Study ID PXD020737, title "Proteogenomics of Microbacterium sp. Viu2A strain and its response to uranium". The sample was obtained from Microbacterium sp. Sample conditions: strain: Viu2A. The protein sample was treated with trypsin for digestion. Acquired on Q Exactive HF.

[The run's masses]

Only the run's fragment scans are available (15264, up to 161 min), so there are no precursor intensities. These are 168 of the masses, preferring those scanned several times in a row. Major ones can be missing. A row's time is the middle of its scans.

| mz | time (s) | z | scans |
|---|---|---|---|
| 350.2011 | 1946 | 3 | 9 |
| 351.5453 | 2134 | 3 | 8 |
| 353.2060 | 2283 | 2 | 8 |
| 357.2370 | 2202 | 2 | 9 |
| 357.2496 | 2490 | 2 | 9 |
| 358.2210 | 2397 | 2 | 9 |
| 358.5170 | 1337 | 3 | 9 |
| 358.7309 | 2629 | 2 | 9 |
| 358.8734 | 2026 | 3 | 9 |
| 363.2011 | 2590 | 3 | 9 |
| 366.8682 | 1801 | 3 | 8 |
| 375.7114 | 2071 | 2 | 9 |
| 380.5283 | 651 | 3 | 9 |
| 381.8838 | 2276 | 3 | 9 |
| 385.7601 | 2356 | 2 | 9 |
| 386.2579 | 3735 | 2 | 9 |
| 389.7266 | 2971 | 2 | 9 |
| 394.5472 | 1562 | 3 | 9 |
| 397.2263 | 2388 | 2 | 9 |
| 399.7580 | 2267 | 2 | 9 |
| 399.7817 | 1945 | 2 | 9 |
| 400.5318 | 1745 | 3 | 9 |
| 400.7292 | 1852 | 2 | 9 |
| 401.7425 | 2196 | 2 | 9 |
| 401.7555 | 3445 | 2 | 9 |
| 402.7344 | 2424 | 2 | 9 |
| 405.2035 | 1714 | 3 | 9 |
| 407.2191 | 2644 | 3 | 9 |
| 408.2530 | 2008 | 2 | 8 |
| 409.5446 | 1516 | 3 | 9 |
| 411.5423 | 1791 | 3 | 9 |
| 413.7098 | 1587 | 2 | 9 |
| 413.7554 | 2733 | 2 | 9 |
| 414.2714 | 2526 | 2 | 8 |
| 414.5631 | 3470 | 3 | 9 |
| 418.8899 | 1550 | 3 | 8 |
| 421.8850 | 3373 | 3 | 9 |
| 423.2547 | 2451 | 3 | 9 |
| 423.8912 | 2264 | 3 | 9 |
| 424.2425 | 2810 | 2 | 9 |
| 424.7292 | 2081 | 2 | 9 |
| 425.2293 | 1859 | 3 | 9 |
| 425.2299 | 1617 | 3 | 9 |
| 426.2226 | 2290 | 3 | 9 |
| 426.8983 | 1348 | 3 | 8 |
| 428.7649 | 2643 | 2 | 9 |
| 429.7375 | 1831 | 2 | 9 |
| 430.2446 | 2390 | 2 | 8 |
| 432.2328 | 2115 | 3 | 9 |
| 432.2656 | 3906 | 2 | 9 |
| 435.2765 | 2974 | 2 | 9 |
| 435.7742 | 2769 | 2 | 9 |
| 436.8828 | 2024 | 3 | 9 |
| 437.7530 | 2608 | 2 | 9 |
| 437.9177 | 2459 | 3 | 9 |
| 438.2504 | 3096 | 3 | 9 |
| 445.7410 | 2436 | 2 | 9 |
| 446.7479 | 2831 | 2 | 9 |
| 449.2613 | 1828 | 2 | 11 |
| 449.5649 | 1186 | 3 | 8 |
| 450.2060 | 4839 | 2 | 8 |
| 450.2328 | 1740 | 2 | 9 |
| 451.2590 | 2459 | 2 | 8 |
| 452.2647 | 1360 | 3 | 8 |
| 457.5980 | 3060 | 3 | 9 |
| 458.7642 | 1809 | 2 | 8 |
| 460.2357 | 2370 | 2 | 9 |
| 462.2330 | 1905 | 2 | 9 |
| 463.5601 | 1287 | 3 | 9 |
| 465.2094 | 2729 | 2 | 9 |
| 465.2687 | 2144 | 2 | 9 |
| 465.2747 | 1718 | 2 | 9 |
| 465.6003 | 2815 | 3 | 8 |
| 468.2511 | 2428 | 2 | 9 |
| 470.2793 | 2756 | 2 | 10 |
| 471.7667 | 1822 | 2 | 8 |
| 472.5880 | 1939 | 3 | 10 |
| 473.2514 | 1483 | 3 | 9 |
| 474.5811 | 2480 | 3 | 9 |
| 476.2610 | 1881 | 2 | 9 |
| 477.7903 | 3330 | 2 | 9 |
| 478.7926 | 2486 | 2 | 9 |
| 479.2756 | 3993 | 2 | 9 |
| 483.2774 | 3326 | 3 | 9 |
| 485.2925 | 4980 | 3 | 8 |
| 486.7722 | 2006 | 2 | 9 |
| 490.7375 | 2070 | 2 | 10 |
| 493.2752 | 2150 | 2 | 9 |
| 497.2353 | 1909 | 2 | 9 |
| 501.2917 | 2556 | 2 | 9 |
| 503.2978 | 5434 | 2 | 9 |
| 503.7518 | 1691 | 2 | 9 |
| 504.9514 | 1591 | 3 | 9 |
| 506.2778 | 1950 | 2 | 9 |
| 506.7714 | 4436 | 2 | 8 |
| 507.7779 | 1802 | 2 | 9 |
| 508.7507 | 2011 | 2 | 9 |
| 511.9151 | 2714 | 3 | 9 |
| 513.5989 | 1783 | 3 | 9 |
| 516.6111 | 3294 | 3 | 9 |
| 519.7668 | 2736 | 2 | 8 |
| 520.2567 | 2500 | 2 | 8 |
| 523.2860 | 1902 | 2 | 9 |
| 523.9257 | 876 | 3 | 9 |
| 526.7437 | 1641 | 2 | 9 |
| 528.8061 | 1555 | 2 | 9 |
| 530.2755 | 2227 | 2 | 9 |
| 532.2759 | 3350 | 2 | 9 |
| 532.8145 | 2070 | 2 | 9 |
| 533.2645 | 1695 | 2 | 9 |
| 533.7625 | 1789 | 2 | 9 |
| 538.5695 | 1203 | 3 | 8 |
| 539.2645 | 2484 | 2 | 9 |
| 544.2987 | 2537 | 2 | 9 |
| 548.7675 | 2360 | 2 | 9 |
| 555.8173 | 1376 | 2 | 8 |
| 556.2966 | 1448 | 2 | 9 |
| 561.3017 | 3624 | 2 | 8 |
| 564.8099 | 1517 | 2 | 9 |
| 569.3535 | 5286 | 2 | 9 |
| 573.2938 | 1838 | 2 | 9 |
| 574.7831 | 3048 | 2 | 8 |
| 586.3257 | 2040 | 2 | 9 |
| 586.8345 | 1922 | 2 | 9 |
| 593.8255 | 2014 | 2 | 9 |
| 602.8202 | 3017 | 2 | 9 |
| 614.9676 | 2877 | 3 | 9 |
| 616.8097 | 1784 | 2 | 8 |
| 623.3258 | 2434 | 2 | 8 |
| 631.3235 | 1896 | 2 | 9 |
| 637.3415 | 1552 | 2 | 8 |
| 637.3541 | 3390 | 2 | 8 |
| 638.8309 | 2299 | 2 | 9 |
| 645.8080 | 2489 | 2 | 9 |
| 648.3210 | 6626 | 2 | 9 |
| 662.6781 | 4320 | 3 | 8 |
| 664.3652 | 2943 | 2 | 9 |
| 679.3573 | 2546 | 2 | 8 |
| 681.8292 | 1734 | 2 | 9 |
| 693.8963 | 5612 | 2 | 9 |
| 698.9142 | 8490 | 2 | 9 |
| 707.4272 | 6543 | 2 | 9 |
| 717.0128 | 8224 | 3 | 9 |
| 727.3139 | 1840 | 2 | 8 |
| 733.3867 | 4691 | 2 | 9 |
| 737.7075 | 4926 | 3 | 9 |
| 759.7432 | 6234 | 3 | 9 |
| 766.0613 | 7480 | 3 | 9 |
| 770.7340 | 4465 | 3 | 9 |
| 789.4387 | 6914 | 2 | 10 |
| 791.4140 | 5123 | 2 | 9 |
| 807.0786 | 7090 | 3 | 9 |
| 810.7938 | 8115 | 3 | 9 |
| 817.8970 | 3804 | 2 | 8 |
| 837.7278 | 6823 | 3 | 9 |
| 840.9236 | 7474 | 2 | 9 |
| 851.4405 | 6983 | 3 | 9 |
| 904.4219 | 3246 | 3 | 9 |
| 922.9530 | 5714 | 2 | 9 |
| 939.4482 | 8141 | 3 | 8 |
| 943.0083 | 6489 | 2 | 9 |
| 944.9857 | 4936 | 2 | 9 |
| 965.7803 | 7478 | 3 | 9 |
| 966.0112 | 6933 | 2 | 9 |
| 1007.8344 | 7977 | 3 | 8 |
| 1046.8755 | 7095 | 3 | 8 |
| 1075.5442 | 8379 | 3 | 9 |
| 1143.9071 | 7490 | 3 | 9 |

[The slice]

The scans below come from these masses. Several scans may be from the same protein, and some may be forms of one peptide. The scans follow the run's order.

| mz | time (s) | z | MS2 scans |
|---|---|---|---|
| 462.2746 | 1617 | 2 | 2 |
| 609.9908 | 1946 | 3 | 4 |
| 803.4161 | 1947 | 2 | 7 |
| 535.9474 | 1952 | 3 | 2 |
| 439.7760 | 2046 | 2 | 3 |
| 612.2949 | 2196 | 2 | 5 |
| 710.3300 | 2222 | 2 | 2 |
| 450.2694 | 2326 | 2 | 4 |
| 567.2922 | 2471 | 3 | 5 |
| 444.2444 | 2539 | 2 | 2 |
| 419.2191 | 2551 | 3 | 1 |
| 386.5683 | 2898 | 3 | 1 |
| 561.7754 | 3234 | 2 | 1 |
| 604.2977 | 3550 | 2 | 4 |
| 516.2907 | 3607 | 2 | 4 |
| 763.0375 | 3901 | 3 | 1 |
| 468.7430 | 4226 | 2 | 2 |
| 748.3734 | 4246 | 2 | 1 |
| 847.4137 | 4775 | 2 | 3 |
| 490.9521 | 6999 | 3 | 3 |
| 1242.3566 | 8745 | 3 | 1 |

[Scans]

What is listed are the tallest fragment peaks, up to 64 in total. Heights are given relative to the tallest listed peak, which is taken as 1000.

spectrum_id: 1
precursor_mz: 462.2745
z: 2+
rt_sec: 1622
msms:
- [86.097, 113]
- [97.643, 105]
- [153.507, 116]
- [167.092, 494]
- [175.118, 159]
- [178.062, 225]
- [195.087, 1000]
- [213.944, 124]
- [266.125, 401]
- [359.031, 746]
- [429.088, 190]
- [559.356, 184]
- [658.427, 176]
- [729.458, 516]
Candidate sequences:
  GHAVIAISR | confident, 99%
Protein: NAD(P)H-binding protein (PWF71_12820, A0AAJ5V9B4, Microbacterium maritypicum)
Assigned peaks:
86.097: immonium L/I
167.092: a2
175.118: y1
195.087: b2
266.125: b3
559.356: y5
658.427: y6
729.458: y7

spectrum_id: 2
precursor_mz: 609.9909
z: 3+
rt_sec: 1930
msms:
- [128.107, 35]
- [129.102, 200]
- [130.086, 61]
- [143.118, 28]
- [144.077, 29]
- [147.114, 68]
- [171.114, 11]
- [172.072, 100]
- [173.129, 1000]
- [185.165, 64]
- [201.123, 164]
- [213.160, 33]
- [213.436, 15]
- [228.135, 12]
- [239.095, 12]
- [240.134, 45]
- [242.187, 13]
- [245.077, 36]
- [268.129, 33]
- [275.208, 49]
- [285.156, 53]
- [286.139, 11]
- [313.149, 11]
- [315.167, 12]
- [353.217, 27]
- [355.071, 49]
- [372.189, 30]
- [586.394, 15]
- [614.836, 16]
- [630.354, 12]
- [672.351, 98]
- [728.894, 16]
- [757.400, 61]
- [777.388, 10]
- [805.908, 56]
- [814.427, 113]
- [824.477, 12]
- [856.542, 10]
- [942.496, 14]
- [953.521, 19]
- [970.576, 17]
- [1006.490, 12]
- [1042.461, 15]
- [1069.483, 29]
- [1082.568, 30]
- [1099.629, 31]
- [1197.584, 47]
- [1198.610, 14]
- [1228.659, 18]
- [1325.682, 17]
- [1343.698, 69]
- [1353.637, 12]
Candidate sequences:
  SLNGIDEENNRPTLKK | confident, 99%
Protein: 30S ribosomal protein S9 (rpsI, A0ACD4B938, Microbacterium maritypicum)
Assigned peaks:
129.102: y1-18
130.086: y1-17
143.118: internal-GI-28
144.077: internal-NG-28
147.114: y1
171.114: internal-GI
172.072: internal-NG
173.129: a2
201.123: b2
228.135: internal-LN
242.187: internal-LK
245.077: internal-DE
275.208: y2
285.156: internal-LNG
286.139: internal-GID
315.167: b3
372.189: b4
586.394: y5
614.836: y10(2+)
672.351: y11(2+)
728.894: y12(2+)
757.400: y13(2+)
777.388: b14(2+)
805.908: y14-17(2+)
814.427: y14(2+)
856.542: y7
970.576: y8
1099.629: y9
1228.659: y10
1325.682: y11-18
1343.698: y11

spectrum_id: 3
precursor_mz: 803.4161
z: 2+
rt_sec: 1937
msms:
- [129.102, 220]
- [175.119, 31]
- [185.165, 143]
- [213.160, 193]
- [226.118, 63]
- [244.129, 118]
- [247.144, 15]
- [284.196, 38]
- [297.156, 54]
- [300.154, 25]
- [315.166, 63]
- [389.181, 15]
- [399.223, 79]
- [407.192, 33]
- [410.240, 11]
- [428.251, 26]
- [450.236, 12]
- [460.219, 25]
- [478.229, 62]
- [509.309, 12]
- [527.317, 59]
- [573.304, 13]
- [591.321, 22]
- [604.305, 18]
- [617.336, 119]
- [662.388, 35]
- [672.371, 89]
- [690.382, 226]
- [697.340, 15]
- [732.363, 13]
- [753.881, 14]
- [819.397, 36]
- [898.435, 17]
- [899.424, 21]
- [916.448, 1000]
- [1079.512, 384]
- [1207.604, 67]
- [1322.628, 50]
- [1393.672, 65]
Candidate sequences:
  VLADKYPSDTNVQR | confident, 99%
Protein: Elongation factor Tu (tuf, A0ACD4B3X4, Microbacterium maritypicum)
Assigned peaks:
175.119: y1
185.165: a2
213.160: b2
244.129: internal-DK
284.196: b3
300.154: internal-LAD
315.166: internal-ADK
399.223: b4
407.192: internal-DKY
428.251: internal-LADK
478.229: internal-ADKY
509.309: b5-18
527.317: b5
604.305: y10(2+)
617.336: y5
662.388: a6
672.371: b6-18
690.382: b6
697.340: y12(2+)
732.363: y6
753.881: y13(2+)
819.397: y7
898.435: y8-18
899.424: y8-17
916.448: y8
1079.512: y9
1207.604: y10
1322.628: y11
1393.672: y12

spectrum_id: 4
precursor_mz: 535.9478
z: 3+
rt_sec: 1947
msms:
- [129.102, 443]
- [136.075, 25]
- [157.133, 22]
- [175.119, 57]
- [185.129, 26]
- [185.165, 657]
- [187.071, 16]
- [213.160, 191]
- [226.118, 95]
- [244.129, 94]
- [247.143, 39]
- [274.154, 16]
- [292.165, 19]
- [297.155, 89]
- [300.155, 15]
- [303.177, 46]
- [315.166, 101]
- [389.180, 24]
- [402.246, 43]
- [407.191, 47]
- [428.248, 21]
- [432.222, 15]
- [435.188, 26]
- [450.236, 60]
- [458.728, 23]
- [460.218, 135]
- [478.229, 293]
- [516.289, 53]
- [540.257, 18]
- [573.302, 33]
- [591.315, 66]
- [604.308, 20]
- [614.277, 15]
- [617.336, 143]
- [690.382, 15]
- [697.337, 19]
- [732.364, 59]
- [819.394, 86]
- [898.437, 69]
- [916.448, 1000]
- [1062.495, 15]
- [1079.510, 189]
The same neutral mass as scan 3, at another charge and at about the same time. Recurring here: that scan's y1, y5, y6, y7, y8, y9, y10(2+) and y12(2+).
Candidate sequences:
  VLADKYPSDTNVQR | confident, 99%
Protein: Elongation factor Tu (tuf, A0ACD4B3X4, Microbacterium maritypicum)
Assigned peaks:
136.075: immonium Y
157.133: internal-LA-28
175.119: y1
185.129: internal-LA
185.165: a2
187.071: internal-AD
213.160: b2
244.129: internal-DK
292.165: internal-KY
300.155: internal-LAD
303.177: y2
315.166: internal-ADK
402.246: y3
407.191: internal-DKY
428.248: internal-LADK
458.728: y8(2+)
478.229: internal-ADKY
516.289: y4
540.257: y9(2+)
604.308: y10(2+)
614.277: internal-PSDTNV
617.336: y5
690.382: b6
697.337: y12(2+)
732.364: y6
819.394: y7
898.437: y8-18
916.448: y8
1079.510: y9

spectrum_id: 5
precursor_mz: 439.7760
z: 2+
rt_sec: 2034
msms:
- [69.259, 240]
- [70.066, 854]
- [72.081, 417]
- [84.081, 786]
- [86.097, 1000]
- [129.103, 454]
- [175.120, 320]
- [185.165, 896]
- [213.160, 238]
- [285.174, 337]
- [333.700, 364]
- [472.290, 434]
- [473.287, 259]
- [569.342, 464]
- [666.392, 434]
Candidate sequences:
  IVPPPVTR | confident, 99%
Protein: AI-2E family transporter (F6W70_08980, A0AAD4A075, Microbacterium maritypicum)
Assigned peaks:
70.066: immonium P
72.081: immonium V
86.097: immonium L/I
175.120: y1
185.165: a2
213.160: b2
285.174: y5(2+)
333.700: y6(2+)
472.290: y4
569.342: y5
666.392: y6

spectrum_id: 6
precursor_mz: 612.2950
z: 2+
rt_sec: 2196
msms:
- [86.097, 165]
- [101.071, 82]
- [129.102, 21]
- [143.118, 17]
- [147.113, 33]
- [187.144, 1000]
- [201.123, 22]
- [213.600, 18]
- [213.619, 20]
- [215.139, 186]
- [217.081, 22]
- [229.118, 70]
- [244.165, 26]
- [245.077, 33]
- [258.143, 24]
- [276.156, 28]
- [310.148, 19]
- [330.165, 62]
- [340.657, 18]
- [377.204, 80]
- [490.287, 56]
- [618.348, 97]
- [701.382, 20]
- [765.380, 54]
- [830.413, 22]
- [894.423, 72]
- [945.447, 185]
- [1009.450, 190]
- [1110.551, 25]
Candidate sequences:
  TLDEM[Oxidation]GALTEK | confident, 99%
Protein: Extracellular solute-binding protein (PWF71_13310, A0AAJ5V9D1, Microbacterium maritypicum)
Assigned peaks:
86.097: immonium L/I
129.102: y1-18
147.113: y1
187.144: a2
201.123: internal-LD-28
215.139: b2
217.081: internal-DE-28
229.118: internal-LD
245.077: internal-DE
258.143: y2-18
276.156: y2
330.165: b3
377.204: y3
490.287: y4
618.348: y6
701.382: y7-64
765.380: y7
894.423: y8
945.447: y9-64
1009.450: y9

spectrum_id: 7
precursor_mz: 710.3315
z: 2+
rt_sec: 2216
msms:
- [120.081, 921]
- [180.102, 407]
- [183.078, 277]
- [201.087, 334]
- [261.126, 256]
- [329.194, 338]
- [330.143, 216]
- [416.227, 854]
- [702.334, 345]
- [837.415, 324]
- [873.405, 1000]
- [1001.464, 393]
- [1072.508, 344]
Candidate sequences:
  EAFAQDQDVSPGR | confident, 99%
Protein: 3'-5' exonuclease (MLI01_19570, A0A4Y4B8M2, Microbacterium maritypicum)
Assigned peaks:
120.081: immonium F
183.078: b2-18
201.087: b2
329.194: y3
330.143: b3-18
416.227: y4
873.405: y8
1001.464: y9
1072.508: y10

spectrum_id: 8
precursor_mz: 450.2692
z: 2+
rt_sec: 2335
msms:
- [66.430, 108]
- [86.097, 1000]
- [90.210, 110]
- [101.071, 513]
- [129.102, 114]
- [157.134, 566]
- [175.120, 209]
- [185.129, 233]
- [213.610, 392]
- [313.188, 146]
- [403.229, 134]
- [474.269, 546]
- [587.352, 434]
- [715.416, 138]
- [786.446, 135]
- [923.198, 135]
Candidate sequences:
  LAQLAVER | confident, 99%
Protein: NH(3)-dependent NAD(+) synthetase (nadE, A0AAJ6APX8, Microbacterium maritypicum)
Assigned peaks:
86.097: immonium L/I
101.071: immonium Q
157.134: a2
175.120: y1
185.129: b2
313.188: b3
403.229: y3
474.269: y4
587.352: y5
715.416: y6
786.446: y7

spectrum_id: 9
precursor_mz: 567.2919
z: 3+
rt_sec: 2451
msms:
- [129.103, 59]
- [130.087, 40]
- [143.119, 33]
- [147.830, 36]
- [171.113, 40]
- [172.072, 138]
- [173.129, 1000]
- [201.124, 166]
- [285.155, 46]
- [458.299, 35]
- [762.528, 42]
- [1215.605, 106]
Relative to scan 2, the neutral mass is about 128.10 Da lighter. Shared peaks include scan 2's b2. Shifted by that mass: that scan's y5 to 458.299 (y4 here), y11 to 1215.605 (y10 here).
Candidate sequences:
  SLNGIDEENNRPTLK | tentative, 60%
Protein: 30S ribosomal protein S9 (rpsI, A0ACD4B938, Microbacterium maritypicum), if the peptide is right
Assigned peaks:
129.103: y1-18
130.087: y1-17
143.119: internal-GI-28
171.113: internal-GI
172.072: internal-NG
173.129: a2
201.124: b2
285.155: internal-LNG
458.299: y4
1215.605: y10

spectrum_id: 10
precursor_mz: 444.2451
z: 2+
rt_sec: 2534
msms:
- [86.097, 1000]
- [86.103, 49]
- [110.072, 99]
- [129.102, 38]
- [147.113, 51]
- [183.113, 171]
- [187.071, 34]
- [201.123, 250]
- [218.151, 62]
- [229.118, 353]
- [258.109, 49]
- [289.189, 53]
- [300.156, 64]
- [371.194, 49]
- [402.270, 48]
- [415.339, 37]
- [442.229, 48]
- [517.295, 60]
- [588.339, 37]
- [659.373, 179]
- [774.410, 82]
Candidate sequences:
  LDAADLAAK | confident, 99%
Protein: Glutamyl-tRNA(Gln) amidotransferase subunit A (gatA, A0AAD3X4W2, Microbacterium maritypicum)
Assigned peaks:
86.097: immonium L/I
129.102: y1-18
147.113: y1
187.071: internal-DA
201.123: a2
218.151: y2
229.118: b2
258.109: internal-DAA
289.189: y3
300.156: b3
371.194: b4
402.270: y4
517.295: y5
588.339: y6
659.373: y7
774.410: y8

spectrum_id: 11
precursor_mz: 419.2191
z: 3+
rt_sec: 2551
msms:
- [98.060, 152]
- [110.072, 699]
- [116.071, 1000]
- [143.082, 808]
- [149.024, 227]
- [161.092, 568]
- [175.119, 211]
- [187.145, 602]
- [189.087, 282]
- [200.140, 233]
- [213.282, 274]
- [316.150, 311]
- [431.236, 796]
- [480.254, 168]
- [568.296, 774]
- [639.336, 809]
Candidate sequences:
  STLSDLAHAQGR | fairly confident, 90%
Protein: histidine kinase (F6W70_06040, A0AAD3X433, Microbacterium maritypicum)
Assigned peaks:
110.072: immonium H
161.092: a2
175.119: y1
189.087: b2
316.150: internal-LSD
431.236: y4
568.296: y5
639.336: y6

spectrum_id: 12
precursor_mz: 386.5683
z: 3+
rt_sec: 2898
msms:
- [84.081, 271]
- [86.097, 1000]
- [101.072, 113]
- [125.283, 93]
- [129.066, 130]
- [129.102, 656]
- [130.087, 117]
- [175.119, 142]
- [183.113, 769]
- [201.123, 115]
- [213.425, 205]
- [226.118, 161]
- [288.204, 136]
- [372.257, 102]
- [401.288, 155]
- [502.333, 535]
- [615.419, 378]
Candidate sequences:
  EVADKITIIR | confident, 99%
Protein: ABC transporter ATP-binding protein (NMQ05_06235, A0ACD4B9D9, Microbacterium maritypicum)
Assigned peaks:
84.081: immonium K-17
86.097: immonium L/I
175.119: y1
201.123: a2
288.204: y2
372.257: y6(2+)
401.288: y3
502.333: y4
615.419: y5

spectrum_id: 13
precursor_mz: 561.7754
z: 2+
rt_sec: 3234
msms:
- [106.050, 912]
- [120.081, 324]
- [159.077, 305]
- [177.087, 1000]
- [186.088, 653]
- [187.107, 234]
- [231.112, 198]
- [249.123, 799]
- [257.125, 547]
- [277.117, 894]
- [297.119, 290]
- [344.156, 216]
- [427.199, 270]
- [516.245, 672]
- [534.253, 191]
Candidate sequences:
  EFVSAVQGGAAS | fairly confident, 90%
Protein: Acid-resistance membrane protein (yijH, A0A4Y4B6G5, Microbacterium maritypicum)
Assigned peaks:
106.050: y1
120.081: immonium F
159.077: y2-18
177.087: y2
186.088: internal-QG
187.107: internal-VS
249.123: a2
257.125: internal-GGAA
277.117: b2
344.156: y5-18
516.245: b5-18
534.253: b5

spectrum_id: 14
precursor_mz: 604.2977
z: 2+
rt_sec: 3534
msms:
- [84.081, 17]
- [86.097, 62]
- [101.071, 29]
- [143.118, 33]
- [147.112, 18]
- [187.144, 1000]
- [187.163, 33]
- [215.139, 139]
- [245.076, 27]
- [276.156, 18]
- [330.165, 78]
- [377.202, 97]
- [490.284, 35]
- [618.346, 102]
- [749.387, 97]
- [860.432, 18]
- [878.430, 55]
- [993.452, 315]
Relative to scan 6, the neutral mass is about 15.99 Da lighter. The peaks in common include that scan's b2, b3, y1, y2, y3, y4 and y6. Shifted by that mass: that scan's y7 to 749.387, y8 to 878.430, y9 to 993.452.
Candidate sequences:
  TLDEMGALTEK | confident, 99%
Protein: Extracellular solute-binding protein (PWF71_13310, A0AAJ5V9D1, Microbacterium maritypicum)
Assigned peaks:
84.081: immonium K-17
86.097: immonium L/I
147.112: y1
187.144: a2
215.139: b2
245.076: internal-DE
276.156: y2
330.165: b3
377.202: y3
490.284: y4
618.346: y6
749.387: y7
878.430: y8
993.452: y9

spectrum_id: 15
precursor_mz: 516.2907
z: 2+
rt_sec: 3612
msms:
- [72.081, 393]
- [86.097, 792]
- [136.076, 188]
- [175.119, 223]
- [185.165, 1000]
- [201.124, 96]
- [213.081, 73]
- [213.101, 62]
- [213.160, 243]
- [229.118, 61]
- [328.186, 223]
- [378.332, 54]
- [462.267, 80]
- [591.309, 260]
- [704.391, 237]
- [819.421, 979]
Candidate sequences:
  VIDIESVTR | confident, 99%
Protein: DUF4097 domain-containing protein (F6W70_11815, A0AAD3X0Q0, Microbacterium maritypicum)
Assigned peaks:
72.081: immonium V
86.097: immonium L/I
175.119: y1
185.165: a2
201.124: internal-VT
213.160: b2
229.118: internal-ID
328.186: b3
462.267: y4
591.309: y5
704.391: y6
819.421: y7

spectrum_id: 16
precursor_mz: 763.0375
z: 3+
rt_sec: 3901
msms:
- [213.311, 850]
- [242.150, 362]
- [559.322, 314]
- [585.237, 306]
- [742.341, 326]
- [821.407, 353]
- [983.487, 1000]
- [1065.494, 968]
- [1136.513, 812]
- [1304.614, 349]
Candidate sequences:
  LQAAERGEQPAADEFDEALAR | fairly confident, 90%
Protein: Zinc-dependent metalloprotease (PWF71_10885, A0AAJ5SHG7, Microbacterium maritypicum)
Assigned peaks:
242.150: b2
559.322: y5
821.407: y7
983.487: b9
1065.494: y9
1136.513: y10
1304.614: y12

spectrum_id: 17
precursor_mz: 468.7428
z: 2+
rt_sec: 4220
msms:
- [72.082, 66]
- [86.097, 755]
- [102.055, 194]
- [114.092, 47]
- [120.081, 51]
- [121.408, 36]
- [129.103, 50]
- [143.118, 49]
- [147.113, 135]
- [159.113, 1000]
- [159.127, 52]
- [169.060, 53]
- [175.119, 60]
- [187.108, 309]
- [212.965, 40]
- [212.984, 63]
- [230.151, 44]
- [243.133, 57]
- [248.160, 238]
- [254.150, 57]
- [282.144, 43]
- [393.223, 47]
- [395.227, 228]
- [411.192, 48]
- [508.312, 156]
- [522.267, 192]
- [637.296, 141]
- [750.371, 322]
Candidate sequences:
  SVLDEFAR | confident, 99%
Protein: ABC transporter ATP-binding protein (NMQ05_06235, A0ACD4B9D9, Microbacterium maritypicum)
Assigned peaks:
72.082: immonium V
86.097: immonium L/I
102.055: immonium E
120.081: immonium F
159.113: a2
175.119: y1
187.108: b2
393.223: y3
522.267: y4
637.296: y5
750.371: y6

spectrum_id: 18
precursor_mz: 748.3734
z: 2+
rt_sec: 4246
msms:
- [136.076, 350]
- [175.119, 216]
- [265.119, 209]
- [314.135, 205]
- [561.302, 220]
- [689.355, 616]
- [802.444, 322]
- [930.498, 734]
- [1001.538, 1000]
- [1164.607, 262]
Candidate sequences:
  ETTYAQLQSAIDR | confident, 99%
Protein: AMP-binding protein (F6W70_07820, A0AAD3X6T0, Microbacterium maritypicum)
Assigned peaks:
136.076: immonium Y
175.119: y1
265.119: internal-TY
314.135: b3-18
561.302: y5
689.355: y6
802.444: y7
930.498: y8
1001.538: y9
1164.607: y10

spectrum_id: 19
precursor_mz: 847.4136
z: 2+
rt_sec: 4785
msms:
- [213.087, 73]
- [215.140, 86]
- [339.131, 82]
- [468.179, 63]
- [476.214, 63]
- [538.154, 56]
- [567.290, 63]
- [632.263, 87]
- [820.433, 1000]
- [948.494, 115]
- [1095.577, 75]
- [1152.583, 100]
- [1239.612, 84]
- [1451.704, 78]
Candidate sequences:
  ELPDSGFQPGVASSFR | fairly confident, 90%
Protein: Glutamyl-tRNA(Gln) amidotransferase subunit A (gatA, A0AAD3X4W2, Microbacterium maritypicum)
Assigned peaks:
213.087: internal-PD
215.140: a2
567.290: y5
820.433: y8
948.494: y9
1152.583: y11
1239.612: y12
1451.704: y14

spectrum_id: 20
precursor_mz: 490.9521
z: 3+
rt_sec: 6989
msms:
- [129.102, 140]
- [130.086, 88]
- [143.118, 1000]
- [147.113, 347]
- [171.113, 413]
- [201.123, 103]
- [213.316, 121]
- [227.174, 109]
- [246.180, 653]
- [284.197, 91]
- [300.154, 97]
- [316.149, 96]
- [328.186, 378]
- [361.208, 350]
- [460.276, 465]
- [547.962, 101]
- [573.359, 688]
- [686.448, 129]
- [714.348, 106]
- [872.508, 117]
Candidate sequences:
  AVISDIDAILVDVK | confident, 99%
Protein: DNA starvation/stationary phase protection protein (NMQ05_09340, A0ACD4B1F5, Microbacterium maritypicum)
Assigned peaks:
129.102: y1-18
130.086: y1-17
143.118: a2
147.113: y1
171.113: b2
201.123: internal-IS
227.174: internal-IL
246.180: y2
284.197: b3
300.154: internal-IDA
316.149: internal-ISD
328.186: internal-LVD
361.208: y3
460.276: y4
573.359: y5
686.448: y6
872.508: y8

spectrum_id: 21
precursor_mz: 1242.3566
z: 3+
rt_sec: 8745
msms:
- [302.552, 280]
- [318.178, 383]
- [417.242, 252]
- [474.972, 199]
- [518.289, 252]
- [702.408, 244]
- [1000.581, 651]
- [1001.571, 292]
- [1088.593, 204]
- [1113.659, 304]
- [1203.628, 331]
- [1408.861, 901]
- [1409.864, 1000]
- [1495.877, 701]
Candidate sequences:
  SKAQTVSTTAIDPTVAAGAAQFLSPVVLGLQALTVNGK | fairly confident, 90%
Protein: DNA starvation/stationary phase protection protein (NMQ05_09340, A0ACD4B1F5, Microbacterium maritypicum)
Assigned peaks:
318.178: y3
417.242: y4
518.289: y5
702.408: y7
1000.581: y10
1088.593: b11
1113.659: y11
1203.628: b12
1408.861: y14
1409.864: y14 iso1
1495.877: y15

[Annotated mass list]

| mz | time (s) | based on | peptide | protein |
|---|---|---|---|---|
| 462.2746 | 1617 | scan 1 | GHAVIAISR | NAD(P)H-binding protein (A0AAJ5V9B4) |
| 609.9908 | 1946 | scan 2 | SLNGIDEENNRPTLKK | rpsI |
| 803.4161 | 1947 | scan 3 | VLADKYPSDTNVQR | tuf |
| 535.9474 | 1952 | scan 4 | VLADKYPSDTNVQR | tuf |
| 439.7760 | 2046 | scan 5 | IVPPPVTR | AI-2E family transporter (A0AAD4A075) |
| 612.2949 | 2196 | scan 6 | TLDEM[Oxidation]GALTEK | Extracellular solute-binding protein (A0AAJ5V9D1) |
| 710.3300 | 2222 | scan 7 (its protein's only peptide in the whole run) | EAFAQDQDVSPGR | 3'-5' exonuclease (A0A4Y4B8M2) (rests on one peptide) |
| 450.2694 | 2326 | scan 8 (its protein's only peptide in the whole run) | LAQLAVER | nadE (rests on one peptide) |
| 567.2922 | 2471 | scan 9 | SLNGIDEENNRPTLK (uncertain) | rpsI, if the peptide is right |
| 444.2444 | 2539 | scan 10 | LDAADLAAK | gatA |
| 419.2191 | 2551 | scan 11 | STLSDLAHAQGR | histidine kinase (A0AAD3X433) |
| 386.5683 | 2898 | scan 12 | EVADKITIIR | ABC transporter ATP-binding protein (A0ACD4B9D9) |
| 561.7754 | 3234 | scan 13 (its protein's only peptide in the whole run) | EFVSAVQGGAAS | yijH (rests on one peptide) |
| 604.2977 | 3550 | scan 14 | TLDEMGALTEK | Extracellular solute-binding protein (A0AAJ5V9D1) |
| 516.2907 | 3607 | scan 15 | VIDIESVTR | DUF4097 domain-containing protein (A0AAD3X0Q0) |
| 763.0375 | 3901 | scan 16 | LQAAERGEQPAADEFDEALAR | Zinc-dependent metalloprotease (A0AAJ5SHG7) |
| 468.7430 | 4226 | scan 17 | SVLDEFAR | ABC transporter ATP-binding protein (A0ACD4B9D9) |
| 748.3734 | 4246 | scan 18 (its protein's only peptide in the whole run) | ETTYAQLQSAIDR | AMP-binding protein (A0AAD3X6T0) (rests on one peptide) |
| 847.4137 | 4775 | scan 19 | ELPDSGFQPGVASSFR | gatA |
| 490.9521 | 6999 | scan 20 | AVISDIDAILVDVK | DNA starvation/stationary phase protection protein (A0ACD4B1F5) |
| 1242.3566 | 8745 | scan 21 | SKAQTVSTTAIDPTVAAGAAQFLSPVVLGLQALTVNGK | DNA starvation/stationary phase protection protein (A0ACD4B1F5) |

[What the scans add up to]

- Scans 10 and 19: 2 peptides of Glutamyl-tRNA(Gln) amidotransferase subunit A (gatA, A0AAD3X4W2, Microbacterium maritypicum). These scans cover residues 7-15 and 271-286 of its 505 residues.
- Scans 12 and 17: 2 peptides of ABC transporter ATP-binding protein (NMQ05_06235, A0ACD4B9D9, Microbacterium maritypicum). These scans cover residues 204-213 and 373-380 of its 504 residues.
- Scans 20 and 21: 2 peptides of DNA starvation/stationary phase protection protein (NMQ05_09340, A0ACD4B1F5, Microbacterium maritypicum). These scans cover residues 2-39 and 111-124 of its 161 residues.